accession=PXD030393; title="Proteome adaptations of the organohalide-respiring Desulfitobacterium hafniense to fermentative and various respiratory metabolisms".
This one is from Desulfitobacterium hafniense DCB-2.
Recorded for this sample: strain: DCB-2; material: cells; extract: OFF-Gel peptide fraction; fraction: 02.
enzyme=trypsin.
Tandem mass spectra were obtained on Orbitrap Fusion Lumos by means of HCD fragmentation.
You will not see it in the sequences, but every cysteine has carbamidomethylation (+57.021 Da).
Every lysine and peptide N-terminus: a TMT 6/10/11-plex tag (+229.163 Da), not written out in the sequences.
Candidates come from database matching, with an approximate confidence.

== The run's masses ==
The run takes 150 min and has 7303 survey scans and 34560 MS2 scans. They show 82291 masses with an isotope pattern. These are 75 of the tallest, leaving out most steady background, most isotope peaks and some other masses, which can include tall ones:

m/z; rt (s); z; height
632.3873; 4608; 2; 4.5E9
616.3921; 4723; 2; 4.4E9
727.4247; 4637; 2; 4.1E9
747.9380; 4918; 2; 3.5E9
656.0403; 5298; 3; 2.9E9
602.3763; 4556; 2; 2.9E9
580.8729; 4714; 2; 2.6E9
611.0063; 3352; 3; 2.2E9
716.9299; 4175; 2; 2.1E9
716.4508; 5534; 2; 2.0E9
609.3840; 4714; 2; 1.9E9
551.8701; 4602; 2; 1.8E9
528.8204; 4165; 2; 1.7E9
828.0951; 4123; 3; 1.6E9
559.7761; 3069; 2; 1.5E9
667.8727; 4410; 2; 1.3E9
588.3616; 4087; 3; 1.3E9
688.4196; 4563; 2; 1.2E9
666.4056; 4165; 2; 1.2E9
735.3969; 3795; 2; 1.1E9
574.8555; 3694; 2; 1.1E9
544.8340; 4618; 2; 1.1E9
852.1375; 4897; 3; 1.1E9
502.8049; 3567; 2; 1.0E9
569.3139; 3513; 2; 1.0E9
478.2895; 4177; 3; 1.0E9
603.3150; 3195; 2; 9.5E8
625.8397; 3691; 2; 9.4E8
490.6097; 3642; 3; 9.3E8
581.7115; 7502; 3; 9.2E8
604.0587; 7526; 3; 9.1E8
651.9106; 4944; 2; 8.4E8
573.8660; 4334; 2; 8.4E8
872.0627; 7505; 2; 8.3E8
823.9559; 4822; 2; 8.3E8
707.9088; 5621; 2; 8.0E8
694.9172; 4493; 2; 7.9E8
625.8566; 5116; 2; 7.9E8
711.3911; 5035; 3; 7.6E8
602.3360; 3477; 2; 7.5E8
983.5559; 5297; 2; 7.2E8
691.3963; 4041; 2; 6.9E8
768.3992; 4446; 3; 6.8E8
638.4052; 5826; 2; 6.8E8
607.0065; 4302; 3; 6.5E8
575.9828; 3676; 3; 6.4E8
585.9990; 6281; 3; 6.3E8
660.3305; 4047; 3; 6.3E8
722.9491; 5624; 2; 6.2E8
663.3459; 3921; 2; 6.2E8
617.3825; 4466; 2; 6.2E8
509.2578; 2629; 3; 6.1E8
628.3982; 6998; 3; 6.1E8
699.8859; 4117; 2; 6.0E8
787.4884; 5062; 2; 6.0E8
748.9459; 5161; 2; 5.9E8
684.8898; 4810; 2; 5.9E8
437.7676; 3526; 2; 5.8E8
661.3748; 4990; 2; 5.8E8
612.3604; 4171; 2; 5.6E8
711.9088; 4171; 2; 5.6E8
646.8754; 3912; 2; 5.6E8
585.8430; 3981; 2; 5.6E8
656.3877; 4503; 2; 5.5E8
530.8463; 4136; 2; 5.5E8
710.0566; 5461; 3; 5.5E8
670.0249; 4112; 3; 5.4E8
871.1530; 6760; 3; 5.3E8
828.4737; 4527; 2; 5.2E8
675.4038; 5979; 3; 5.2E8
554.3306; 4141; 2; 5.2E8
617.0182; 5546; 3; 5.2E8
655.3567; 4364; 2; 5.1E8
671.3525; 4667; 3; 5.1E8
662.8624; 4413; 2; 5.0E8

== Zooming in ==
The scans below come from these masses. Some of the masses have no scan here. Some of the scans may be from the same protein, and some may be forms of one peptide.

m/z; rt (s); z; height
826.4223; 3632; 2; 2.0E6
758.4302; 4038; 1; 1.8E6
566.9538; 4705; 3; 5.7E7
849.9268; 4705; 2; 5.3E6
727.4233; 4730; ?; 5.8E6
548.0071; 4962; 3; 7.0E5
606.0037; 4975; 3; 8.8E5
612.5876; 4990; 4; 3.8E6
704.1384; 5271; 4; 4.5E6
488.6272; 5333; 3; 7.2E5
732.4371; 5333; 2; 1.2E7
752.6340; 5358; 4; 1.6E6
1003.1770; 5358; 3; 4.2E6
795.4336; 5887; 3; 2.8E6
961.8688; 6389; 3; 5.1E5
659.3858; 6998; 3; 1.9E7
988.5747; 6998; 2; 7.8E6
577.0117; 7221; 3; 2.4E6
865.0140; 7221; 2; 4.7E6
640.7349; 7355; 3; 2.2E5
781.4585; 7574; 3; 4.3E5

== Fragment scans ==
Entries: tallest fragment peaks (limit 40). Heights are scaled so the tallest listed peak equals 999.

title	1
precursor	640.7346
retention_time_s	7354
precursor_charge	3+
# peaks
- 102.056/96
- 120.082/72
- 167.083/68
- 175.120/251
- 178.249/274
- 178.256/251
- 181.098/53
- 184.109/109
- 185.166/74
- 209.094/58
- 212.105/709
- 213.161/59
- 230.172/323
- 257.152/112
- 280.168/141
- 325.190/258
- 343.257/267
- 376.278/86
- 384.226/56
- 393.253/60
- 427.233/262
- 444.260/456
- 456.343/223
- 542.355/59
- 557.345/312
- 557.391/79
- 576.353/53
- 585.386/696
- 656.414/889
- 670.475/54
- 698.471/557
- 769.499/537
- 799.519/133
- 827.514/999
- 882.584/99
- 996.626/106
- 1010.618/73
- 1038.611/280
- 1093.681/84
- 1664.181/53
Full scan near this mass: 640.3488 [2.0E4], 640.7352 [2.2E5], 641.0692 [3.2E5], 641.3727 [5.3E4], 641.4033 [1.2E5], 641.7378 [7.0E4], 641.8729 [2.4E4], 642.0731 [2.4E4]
Sequence: LLELEPNLIVLPTAR, probability 99%
Protein: Nitrilase/cyanide hydratase and apolipoprotein N-acyltransferase (Dhaf_1800, B8FQF6)
Marked peaks: 175.12 y1, 444.26 y4, 557.35 y5, 656.41 y6, 769.50 y7, 882.58 y8, 996.63 y9, 1093.68 y10, 343.26 b1, 456.34 b2, 585.39 b3, 698.47 b4, 827.51 b5, 1038.61 b7, 427.23 y4-NH3, 557.39 a3, 670.48 a4, 799.52 a5, 1010.62 a7, 184.11 internal-PN-CO, 185.17 internal-IV-CO, 212.11 internal-PN, 213.16 internal-IV, 325.19 internal-PNL, 102.06 imm E, 230.17 cleaved tag

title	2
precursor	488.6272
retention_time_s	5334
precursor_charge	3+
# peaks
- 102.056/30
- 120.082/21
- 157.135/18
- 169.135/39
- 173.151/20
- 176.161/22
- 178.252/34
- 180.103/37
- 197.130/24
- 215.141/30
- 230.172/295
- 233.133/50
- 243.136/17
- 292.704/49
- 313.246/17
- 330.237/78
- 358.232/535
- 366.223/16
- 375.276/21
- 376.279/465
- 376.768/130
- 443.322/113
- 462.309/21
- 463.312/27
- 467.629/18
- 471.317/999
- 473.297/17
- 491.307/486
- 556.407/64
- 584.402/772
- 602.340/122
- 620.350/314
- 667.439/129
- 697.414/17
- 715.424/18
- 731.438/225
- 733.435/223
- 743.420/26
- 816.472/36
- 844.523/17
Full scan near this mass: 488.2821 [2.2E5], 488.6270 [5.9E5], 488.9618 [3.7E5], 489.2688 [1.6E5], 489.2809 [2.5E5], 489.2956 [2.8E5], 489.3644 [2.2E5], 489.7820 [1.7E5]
Sequence: QLLM[Oxidation]LEDK, probability 99%
Protein: Uncharacterized protein (Dhaf_1263, B8G1A5)
Marked peaks: 376.28 y1, 491.31 y2, 620.35 y3, 733.44 y4, 358.23 b1, 471.32 b2, 584.40 b3, 731.44 b4, 844.52 b5, 473.30 y2-H2O, 602.34 y3-H2O, 715.42 y4-H2O, 816.47 y5-CH4SO, 667.44 b4-CH4SO, 330.24 a1, 443.32 a2, 556.41 a3, 215.14 internal-LE-CO, 243.14 internal-LE, 102.06 imm E, 230.17 cleaved tag

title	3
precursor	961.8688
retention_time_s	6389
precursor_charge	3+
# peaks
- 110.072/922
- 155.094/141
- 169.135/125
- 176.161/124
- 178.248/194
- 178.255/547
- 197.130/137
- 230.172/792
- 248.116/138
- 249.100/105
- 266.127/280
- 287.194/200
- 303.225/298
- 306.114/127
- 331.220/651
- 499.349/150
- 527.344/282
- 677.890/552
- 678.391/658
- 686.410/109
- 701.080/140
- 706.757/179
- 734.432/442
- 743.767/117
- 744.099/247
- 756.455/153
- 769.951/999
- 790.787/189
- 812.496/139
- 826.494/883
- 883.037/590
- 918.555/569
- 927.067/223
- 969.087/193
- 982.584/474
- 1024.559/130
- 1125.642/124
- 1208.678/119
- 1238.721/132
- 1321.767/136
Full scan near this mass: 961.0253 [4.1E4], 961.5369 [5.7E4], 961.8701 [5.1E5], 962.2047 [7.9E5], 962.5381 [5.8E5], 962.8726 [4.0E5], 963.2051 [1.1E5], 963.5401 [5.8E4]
Sequence: TPVPEKEDLALLAQHQASM[Oxidation]AIF, probability 75%; or TPVPEKEDLALLAQH[Oxidation]QASMAIF, probability 10%
Protein: Precorrin-4 C11-methyltransferase (Dhaf_1298, B8G236)
Marked peaks (best match): 331.22 b1, 527.34 b3, 677.89 b8 2+, 734.43 b9 2+, 769.95 b10 2+, 826.49 b11 2+, 883.04 b12 2+, 918.56 b13 2+, 982.58 b14 2+, 303.23 a1, 499.35 a3, 169.14 internal-PV-CO, 197.13 internal-PV, 266.13 internal-QH, 306.11 internal-ASM[Oxidation], 110.07 imm H, 230.17 cleaved tag, 678.39 b8 2+ M+1

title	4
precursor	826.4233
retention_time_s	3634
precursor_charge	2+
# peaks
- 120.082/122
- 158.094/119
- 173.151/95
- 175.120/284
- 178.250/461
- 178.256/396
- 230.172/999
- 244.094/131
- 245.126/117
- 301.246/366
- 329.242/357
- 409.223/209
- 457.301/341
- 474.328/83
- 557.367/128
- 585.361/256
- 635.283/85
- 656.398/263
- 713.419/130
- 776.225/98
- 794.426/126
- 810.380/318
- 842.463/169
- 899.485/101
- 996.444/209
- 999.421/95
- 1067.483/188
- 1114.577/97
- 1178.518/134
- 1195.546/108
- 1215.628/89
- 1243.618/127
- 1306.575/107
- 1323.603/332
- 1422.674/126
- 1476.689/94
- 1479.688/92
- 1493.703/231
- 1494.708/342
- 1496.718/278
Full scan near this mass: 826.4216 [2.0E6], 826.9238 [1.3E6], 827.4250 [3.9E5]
Sequence: VQQAGEGTNEFSR, probability 99%
Protein: Bifunctional deaminase-reductase domain protein (Dhaf_4000, B8FSZ4)
Marked peaks: 175.12 y1, 409.22 y3, 810.38 y7, 996.44 y9, 1067.48 y10, 1195.55 y11, 1323.60 y12, 329.24 b1, 457.30 b2, 585.36 b3, 656.40 b4, 713.42 b5, 842.46 b6, 899.49 b7, 1114.58 b9, 1243.62 b10, 158.09 y1-NH3, 245.13 y2-NH3, 635.28 y5-NH3, 1178.52 y11-NH3, 1306.58 y12-NH3, 301.25 a1, 557.37 a3, 1215.63 a10, 244.09 internal-NE, 120.08 imm F, 230.17 cleaved tag

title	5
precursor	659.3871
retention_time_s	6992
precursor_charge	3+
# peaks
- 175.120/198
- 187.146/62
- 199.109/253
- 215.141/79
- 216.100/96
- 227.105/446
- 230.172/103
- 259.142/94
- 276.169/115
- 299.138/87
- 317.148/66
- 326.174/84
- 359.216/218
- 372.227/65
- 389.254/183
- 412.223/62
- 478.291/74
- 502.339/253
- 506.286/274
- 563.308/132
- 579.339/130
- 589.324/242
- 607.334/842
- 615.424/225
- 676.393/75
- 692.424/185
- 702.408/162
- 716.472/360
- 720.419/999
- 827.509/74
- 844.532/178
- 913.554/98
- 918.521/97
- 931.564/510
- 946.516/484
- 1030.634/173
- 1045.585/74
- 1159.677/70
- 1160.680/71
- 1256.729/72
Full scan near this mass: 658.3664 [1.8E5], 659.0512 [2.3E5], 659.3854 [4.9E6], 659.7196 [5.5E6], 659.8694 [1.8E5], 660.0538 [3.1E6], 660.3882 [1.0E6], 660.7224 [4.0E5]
Sequence: EFTLPEVSQTLILTR, probability 99%
Protein: Precorrin-4 C11-methyltransferase (Dhaf_1298, B8G236)
Marked peaks: 175.12 y1, 276.17 y2, 389.25 y3, 502.34 y4, 615.42 y5, 716.47 y6, 844.53 y7, 931.56 y8, 1030.63 y9, 1159.68 y10, 1256.73 y11, 359.22 b1, 506.29 b2, 607.33 b3, 720.42 b4, 946.52 b6, 1045.59 b7, 259.14 y2-NH3, 372.23 y3-NH3, 827.51 y7-NH3, 913.55 y8-H2O, 589.32 b3-H2O, 702.41 b4-H2O, 478.29 a2, 579.34 a3, 692.42 a4, 918.52 a6, 187.15 internal-TL-CO, 199.11 internal-PE-CO, 215.14 internal-TL, 216.10 internal-SQ, 227.11 internal-PE, 299.14 internal-SQT-H2O, 317.15 internal-SQT, 326.17 internal-PEV, 230.17 cleaved tag, 1160.68 y10 M+1

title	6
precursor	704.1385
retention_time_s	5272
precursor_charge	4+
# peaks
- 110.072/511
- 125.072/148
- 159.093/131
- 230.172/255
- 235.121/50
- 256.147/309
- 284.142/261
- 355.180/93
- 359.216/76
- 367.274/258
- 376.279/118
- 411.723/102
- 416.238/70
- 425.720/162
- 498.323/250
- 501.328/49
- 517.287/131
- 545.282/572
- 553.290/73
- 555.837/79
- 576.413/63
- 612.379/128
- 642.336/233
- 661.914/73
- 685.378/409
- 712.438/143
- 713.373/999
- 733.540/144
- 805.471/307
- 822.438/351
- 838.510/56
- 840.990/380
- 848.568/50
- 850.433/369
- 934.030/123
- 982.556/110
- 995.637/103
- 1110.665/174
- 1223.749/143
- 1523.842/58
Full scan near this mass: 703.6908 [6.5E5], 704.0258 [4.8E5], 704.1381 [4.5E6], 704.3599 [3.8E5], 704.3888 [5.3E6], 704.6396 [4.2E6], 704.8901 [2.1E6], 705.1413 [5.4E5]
Sequence: EGEPAHPWAGETVIDFDKK, probability 99%
Protein: Nickel-dependent hydrogenase large subunit (Dhaf_3270, B8G2D8)
Marked peaks: 376.28 y1, 733.54 y2, 367.27 y2 2+, 848.57 y3, 995.64 y4, 498.32 y4 2+, 1110.67 y5, 555.84 y5 2+, 1223.75 y6, 612.38 y6 2+, 661.91 y7 2+, 712.44 y8 2+, 805.47 y10 2+, 840.99 y11 2+, 934.03 y12 2+, 982.56 y13 2+, 359.22 b1, 416.24 b2, 545.28 b3, 642.34 b4, 713.37 b5, 850.43 b6, 425.72 b6 2+, 517.29 a3, 685.38 a5, 822.44 a6, 235.12 internal-HP, 256.15 internal-PW-CO, 284.14 internal-PW, 355.18 internal-PWA, 110.07 imm H, 159.09 imm W, 230.17 cleaved tag

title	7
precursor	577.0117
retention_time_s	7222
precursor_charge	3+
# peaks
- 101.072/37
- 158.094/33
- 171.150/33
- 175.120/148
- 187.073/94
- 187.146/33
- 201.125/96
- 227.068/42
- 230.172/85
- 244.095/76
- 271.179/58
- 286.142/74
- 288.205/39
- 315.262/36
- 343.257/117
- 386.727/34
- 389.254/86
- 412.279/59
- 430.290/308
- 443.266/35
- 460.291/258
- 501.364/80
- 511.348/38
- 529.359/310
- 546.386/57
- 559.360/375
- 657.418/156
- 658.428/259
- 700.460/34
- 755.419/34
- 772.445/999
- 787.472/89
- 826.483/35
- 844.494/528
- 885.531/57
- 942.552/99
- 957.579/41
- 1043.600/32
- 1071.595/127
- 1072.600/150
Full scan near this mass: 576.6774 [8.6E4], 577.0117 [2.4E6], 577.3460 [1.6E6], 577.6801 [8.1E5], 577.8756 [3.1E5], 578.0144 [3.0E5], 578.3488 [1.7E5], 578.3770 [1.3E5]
Sequence: LSVQDIGEVVATLR, probability 99%
Protein: Precorrin-4 C11-methyltransferase (Dhaf_1298, B8G236)
Marked peaks: 175.12 y1, 288.21 y2, 389.25 y3, 460.29 y4, 559.36 y5, 658.43 y6, 787.47 y7, 844.49 y8, 957.58 y9, 1072.60 y10, 343.26 b1, 430.29 b2, 529.36 b3, 657.42 b4, 772.45 b5, 885.53 b6, 942.55 b7, 1071.60 b8, 158.09 y1-NH3, 271.18 y2-NH3, 443.27 y4-NH3, 826.48 y8-H2O, 412.28 b2-H2O, 511.35 b3-H2O, 755.42 b5-NH3, 315.26 a1, 501.36 a3, 1043.60 a8, 187.07 internal-GE, 244.10 internal-QD, 286.14 internal-DIG, 101.07 imm Q, 230.17 cleaved tag

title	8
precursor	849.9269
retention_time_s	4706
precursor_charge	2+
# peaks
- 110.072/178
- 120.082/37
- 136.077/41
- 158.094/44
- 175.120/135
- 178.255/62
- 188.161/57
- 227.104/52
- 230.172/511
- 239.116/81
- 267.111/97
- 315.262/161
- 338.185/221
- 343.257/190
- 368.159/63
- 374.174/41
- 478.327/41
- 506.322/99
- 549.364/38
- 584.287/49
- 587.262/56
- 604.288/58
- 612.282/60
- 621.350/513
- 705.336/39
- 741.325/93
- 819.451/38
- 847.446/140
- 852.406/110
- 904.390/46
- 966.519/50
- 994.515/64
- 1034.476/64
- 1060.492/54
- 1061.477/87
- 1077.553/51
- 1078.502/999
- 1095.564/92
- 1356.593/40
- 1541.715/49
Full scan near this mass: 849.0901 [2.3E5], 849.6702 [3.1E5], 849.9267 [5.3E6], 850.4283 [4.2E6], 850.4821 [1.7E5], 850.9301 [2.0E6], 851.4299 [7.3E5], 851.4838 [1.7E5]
Sequence: LYDPEFTHEYR, probability 99%
Protein: Precorrin-4 C11-methyltransferase (Dhaf_1298, B8G236)
Marked peaks: 175.12 y1, 338.19 y2, 604.29 y4, 705.34 y5, 852.41 y6, 1078.50 y8, 1356.59 y10, 343.26 b1, 506.32 b2, 621.35 b3, 847.45 b5, 994.52 b6, 1095.56 b7, 158.09 y1-NH3, 587.26 y4-NH3, 1060.49 y8-H2O, 1061.48 y8-NH3, 1077.55 b7-H2O, 315.26 a1, 478.33 a2, 819.45 a5, 966.52 a6, 227.10 internal-PE, 239.12 internal-TH, 267.11 internal-HE, 368.16 internal-THE, 374.17 internal-PEF, 612.28 internal-PEFTH, 741.33 internal-PEFTHE, 110.07 imm H, 120.08 imm F, 136.08 imm Y, 230.17 cleaved tag

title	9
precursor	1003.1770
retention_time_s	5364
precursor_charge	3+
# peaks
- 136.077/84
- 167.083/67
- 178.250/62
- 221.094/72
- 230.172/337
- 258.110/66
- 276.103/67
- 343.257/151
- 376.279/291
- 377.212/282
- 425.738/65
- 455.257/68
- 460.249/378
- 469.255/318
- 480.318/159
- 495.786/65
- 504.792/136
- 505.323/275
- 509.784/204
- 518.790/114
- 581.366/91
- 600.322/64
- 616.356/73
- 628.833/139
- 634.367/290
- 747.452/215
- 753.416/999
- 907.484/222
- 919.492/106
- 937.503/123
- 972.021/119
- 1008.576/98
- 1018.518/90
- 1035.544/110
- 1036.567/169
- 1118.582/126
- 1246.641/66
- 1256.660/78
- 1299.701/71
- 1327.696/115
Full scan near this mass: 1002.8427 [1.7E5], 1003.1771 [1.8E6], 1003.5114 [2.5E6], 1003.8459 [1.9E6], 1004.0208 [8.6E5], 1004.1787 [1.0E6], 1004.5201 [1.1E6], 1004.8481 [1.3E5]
Sequence: LHTGDPSVYGAIQEQM[Oxidation]QCLEEK, probability 99%
Protein: Precorrin-4 C11-methyltransferase (Dhaf_1298, B8G236)
Marked peaks: 376.28 y1, 505.32 y2, 634.37 y3, 747.45 y4, 907.48 y5, 1035.54 y6, 343.26 b1, 480.32 b2, 581.37 b3, 753.42 b5, 377.21 b5 2+, 425.74 b6 2+, 937.50 b7, 469.26 b7 2+, 1036.57 b8, 518.79 b8 2+, 600.32 b9 2+, 1256.66 b10, 628.83 b10 2+, 1327.70 b11, 616.36 y3-H2O, 1018.52 y6-NH3, 1118.58 y7-CH4SO, 1246.64 y8-CH4SO, 919.49 b7-H2O, 460.25 b7-H2O 2+, 509.78 b8-H2O 2+, 1008.58 a8, 1299.70 a11, 221.09 internal-YG, 258.11 internal-QE, 276.10 internal-QM[Oxidation], 136.08 imm Y, 230.17 cleaved tag

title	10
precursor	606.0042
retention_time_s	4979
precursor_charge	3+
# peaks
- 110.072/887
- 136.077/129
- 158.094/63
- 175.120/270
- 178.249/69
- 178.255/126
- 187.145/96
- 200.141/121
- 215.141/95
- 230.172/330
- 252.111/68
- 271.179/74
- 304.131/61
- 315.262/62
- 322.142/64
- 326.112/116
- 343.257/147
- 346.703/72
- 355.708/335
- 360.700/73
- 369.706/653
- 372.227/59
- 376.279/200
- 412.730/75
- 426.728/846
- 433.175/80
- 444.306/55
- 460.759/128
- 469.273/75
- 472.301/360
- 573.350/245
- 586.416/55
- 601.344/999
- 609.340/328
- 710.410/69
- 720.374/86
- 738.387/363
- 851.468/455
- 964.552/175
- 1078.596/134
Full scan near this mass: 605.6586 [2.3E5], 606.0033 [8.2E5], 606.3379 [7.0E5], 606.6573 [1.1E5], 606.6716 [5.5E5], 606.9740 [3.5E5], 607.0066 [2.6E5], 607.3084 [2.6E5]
Sequence: LEEHNIIEGYTIR, probability 99%
Protein: Transcriptional regulator, AsnC family (Dhaf_2206, B8FSM9)
Marked peaks: 175.12 y1, 609.34 y5, 738.39 y6, 851.47 y7, 964.55 y8, 343.26 b1, 472.30 b2, 601.34 b3, 369.71 b4 2+, 426.73 b5 2+, 158.09 y1-NH3, 271.18 y2-NH3, 372.23 y3-NH3, 720.37 y6-H2O, 360.70 b4-H2O 2+, 315.26 a1, 444.31 a2, 573.35 a3, 187.15 internal-TI-CO, 215.14 internal-TI, 252.11 internal-HN, 304.13 internal-GYT-H2O, 322.14 internal-GYT, 110.07 imm H, 136.08 imm Y, 230.17 cleaved tag

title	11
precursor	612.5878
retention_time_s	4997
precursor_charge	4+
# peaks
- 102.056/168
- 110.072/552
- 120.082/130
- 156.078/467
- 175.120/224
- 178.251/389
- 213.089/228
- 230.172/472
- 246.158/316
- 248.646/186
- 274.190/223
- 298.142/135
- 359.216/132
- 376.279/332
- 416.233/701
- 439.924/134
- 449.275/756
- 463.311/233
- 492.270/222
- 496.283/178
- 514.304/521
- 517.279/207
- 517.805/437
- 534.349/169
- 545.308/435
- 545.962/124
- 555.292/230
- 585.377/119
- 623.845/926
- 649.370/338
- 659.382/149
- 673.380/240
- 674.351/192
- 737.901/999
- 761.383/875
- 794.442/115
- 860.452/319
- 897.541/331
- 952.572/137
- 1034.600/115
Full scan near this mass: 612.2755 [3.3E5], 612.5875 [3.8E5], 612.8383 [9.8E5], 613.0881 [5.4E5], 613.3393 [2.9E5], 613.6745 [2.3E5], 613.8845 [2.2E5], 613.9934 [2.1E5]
Sequence: SLRPVDHPDVEIVSEGLEAR, probability 99%
Protein: Bifunctional deaminase-reductase domain protein (Dhaf_4000, B8FSZ4)
Marked peaks: 175.12 y1, 246.16 y2, 545.31 y5, 674.35 y6, 761.38 y7, 860.45 y8, 897.54 b6, 449.28 b6 2+, 1034.60 b7, 517.81 b7 2+, 623.85 b9 2+, 416.23 b9 3+, 673.38 b10 2+, 737.90 b11 2+, 492.27 b11 3+, 794.44 b12 2+, 213.09 internal-PD, 102.06 imm E, 110.07 imm H, 230.17 cleaved tag

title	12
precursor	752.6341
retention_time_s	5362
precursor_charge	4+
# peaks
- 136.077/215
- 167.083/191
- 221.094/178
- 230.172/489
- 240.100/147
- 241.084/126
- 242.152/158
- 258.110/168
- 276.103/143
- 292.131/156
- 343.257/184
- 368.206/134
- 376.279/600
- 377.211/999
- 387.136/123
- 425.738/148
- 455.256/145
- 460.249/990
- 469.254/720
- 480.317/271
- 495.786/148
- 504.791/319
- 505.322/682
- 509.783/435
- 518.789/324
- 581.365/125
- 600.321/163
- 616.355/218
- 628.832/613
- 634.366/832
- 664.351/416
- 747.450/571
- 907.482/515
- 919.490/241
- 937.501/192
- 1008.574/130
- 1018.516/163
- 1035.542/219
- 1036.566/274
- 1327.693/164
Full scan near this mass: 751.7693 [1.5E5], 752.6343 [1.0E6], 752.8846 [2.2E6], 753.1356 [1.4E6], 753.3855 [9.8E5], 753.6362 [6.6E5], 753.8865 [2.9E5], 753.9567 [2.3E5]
Same neutral mass as scan 9, in a different charge state and at about the same time. Recurring here: that scan's b10 2+, b11, y1, y2, y3, y4, y5 and y6.
Sequence: LHTGDPSVYGAIQEQM[Oxidation]QCLEEK, probability 99%
Protein: Precorrin-4 C11-methyltransferase (Dhaf_1298, B8G236)
Marked peaks: 376.28 y1, 505.32 y2, 634.37 y3, 747.45 y4, 907.48 y5, 1035.54 y6, 343.26 b1, 480.32 b2, 581.37 b3, 377.21 b5 2+, 425.74 b6 2+, 937.50 b7, 469.25 b7 2+, 1036.57 b8, 518.79 b8 2+, 600.32 b9 2+, 628.83 b10 2+, 1327.69 b11, 664.35 b11 2+, 616.36 y3-H2O, 1018.52 y6-NH3, 368.21 b5-H2O 2+, 919.49 b7-H2O, 460.25 b7-H2O 2+, 509.78 b8-H2O 2+, 1008.57 a8, 221.09 internal-YG, 240.10 internal-QE-H2O, 242.15 internal-IQ, 258.11 internal-QE, 276.10 internal-QM[Oxidation], 292.13 internal-YGA, 136.08 imm Y, 230.17 cleaved tag

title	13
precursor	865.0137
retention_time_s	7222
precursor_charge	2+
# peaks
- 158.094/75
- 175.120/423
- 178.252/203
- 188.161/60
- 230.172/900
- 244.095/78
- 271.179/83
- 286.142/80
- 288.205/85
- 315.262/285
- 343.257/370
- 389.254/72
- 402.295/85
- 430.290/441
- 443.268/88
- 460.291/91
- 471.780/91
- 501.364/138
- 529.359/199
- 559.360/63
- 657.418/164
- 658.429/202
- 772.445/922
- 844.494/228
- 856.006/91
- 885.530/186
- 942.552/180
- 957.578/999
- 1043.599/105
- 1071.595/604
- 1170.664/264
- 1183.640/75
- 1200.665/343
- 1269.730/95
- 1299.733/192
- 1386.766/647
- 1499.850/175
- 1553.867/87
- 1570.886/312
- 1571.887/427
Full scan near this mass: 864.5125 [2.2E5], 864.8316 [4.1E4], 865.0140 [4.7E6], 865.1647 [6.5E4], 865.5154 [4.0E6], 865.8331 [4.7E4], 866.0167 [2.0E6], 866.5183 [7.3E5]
The same neutral mass as scan 7, at another charge and at about the same time. Shared peaks include scan 7's y1, y2, y3, y4, y5, y6, y8 and y9.
Sequence: LSVQDIGEVVATLR, probability 99%
Protein: Precorrin-4 C11-methyltransferase (Dhaf_1298, B8G236)
Marked peaks: 175.12 y1, 288.21 y2, 389.25 y3, 460.29 y4, 559.36 y5, 658.43 y6, 844.49 y8, 957.58 y9, 1200.67 y11, 1299.73 y12, 1386.77 y13, 343.26 b1, 430.29 b2, 529.36 b3, 657.42 b4, 772.45 b5, 885.53 b6, 942.55 b7, 1071.60 b8, 1170.66 b9, 1269.73 b10, 158.09 y1-NH3, 271.18 y2-NH3, 443.27 y4-NH3, 1183.64 y11-NH3, 315.26 a1, 402.30 a2, 501.36 a3, 1043.60 a8, 856.01 p-H2O 2+, 244.10 internal-QD, 286.14 internal-DIG, 230.17 cleaved tag

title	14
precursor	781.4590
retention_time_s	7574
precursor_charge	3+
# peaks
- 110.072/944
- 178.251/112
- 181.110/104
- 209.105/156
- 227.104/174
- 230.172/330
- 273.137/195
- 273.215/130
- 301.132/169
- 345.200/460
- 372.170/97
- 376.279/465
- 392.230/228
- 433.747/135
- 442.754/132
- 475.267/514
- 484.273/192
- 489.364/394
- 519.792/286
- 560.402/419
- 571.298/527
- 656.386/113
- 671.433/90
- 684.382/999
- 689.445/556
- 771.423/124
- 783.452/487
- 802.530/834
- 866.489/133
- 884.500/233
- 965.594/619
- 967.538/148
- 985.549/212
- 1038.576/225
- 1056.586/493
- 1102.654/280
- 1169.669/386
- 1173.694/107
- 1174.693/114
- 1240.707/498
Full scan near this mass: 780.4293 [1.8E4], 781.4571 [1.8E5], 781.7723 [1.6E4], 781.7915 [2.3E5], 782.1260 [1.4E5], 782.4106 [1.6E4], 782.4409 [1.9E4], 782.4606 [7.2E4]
Sequence: DPEIVTTALAHYLEALK, probability 99%
Protein: Nickel-dependent hydrogenase large subunit (Dhaf_3270, B8G2D8)
Marked peaks: 376.28 y1, 489.36 y2, 560.40 y3, 689.45 y4, 802.53 y5, 965.59 y6, 1102.65 y7, 1173.69 y8, 345.20 b1, 571.30 b3, 684.38 b4, 783.45 b5, 884.50 b6, 985.55 b7, 1056.59 b8, 1169.67 b9, 1240.71 b10, 671.43 y4-H2O, 866.49 b6-H2O, 967.54 b7-H2O, 1038.58 b8-H2O, 656.39 a4, 181.11 internal-AH-CO, 209.11 internal-AH, 227.10 internal-PE, 273.14 internal-HY-CO, 301.13 internal-HY, 372.17 internal-AHY, 110.07 imm H, 230.17 cleaved tag, 1174.69 y8 M+1

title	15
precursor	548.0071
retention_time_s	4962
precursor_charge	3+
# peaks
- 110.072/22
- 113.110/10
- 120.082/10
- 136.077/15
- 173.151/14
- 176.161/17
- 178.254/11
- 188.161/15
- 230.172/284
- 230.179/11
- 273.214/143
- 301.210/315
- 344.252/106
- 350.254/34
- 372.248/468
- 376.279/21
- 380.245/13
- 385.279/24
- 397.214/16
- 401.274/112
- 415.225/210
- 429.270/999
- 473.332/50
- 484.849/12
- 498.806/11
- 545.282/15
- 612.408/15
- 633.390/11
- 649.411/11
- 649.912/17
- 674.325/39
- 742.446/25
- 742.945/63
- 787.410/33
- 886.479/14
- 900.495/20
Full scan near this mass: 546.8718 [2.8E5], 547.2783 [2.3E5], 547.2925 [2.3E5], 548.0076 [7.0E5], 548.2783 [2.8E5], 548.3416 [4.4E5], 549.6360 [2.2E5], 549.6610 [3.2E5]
Sequence: DAEELLIRPK, probability 90%
Protein: Spermatogenesis-associated protein 20-like TRX domain-containing protein (Dhaf_3335, B8G2K3)
Marked peaks: 376.28 y1, 473.33 y2, 484.85 y6 2+, 649.41 y9 2+, 545.28 b3, 674.33 b4, 787.41 b5, 900.50 b6, 612.41 y3-NH3, 230.17 cleaved tag, 649.91 y9 2+ M+1

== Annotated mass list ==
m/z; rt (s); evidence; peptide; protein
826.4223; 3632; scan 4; VQQAGEGTNEFSR; Bifunctional deaminase-reductase domain protein (B8FSZ4)
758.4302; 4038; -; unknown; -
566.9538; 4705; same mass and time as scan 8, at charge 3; LYDPEFTHEYR; Precorrin-4 C11-methyltransferase (B8G236)
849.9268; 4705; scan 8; LYDPEFTHEYR; Precorrin-4 C11-methyltransferase (B8G236)
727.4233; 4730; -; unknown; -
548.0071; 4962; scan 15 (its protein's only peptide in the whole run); DAEELLIRPK; Spermatogenesis-associated protein 20-like TRX domain-containing protein (B8G2K3) (rests on one peptide)
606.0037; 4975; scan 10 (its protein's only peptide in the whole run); LEEHNIIEGYTIR; Transcriptional regulator, AsnC family (B8FSM9) (rests on one peptide)
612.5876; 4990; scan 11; SLRPVDHPDVEIVSEGLEAR; Bifunctional deaminase-reductase domain protein (B8FSZ4)
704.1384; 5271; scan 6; EGEPAHPWAGETVIDFDKK; Nickel-dependent hydrogenase large subunit (B8G2D8)
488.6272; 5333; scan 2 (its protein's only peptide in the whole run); QLLM[Oxidation]LEDK; Uncharacterized protein (B8G1A5) (rests on one peptide)
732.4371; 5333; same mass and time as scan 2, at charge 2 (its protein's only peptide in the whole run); QLLM[Oxidation]LEDK; Uncharacterized protein (B8G1A5) (rests on one peptide)
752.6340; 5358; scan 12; LHTGDPSVYGAIQEQM[Oxidation]QCLEEK; Precorrin-4 C11-methyltransferase (B8G236)
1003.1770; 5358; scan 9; LHTGDPSVYGAIQEQM[Oxidation]QCLEEK; Precorrin-4 C11-methyltransferase (B8G236)
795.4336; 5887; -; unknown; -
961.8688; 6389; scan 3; TPVPEKEDLALLAQHQASM[Oxidation]AIF (site uncertain); Precorrin-4 C11-methyltransferase (B8G236)
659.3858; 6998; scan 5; EFTLPEVSQTLILTR; Precorrin-4 C11-methyltransferase (B8G236)
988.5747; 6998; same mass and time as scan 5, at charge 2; EFTLPEVSQTLILTR; Precorrin-4 C11-methyltransferase (B8G236)
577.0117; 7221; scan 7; LSVQDIGEVVATLR; Precorrin-4 C11-methyltransferase (B8G236)
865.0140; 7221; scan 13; LSVQDIGEVVATLR; Precorrin-4 C11-methyltransferase (B8G236)
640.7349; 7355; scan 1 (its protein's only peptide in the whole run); LLELEPNLIVLPTAR; Nitrilase/cyanide hydratase and apolipoprotein N-acyltransferase (B8FQF6) (rests on one peptide)
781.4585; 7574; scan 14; DPEIVTTALAHYLEALK; Nickel-dependent hydrogenase large subunit (B8G2D8)

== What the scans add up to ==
- Scans 3, 5, 7, 8, 9, 12 and 13: 5 peptides of Precorrin-4 C11-methyltransferase (Dhaf_1298, B8G236). These scans cover residues 88-109, 132-146, 151-186 and 246-256 of its 261 residues.
- Scans 4 and 11: 2 peptides of Bifunctional deaminase-reductase domain protein (Dhaf_4000, B8FSZ4). These scans cover residues 72-91 and 168-180 of its 181 residues.
- Scans 6 and 14: 2 peptides of Nickel-dependent hydrogenase large subunit (Dhaf_3270, B8G2D8). These scans cover residues 164-180 and 310-328 of its 517 residues.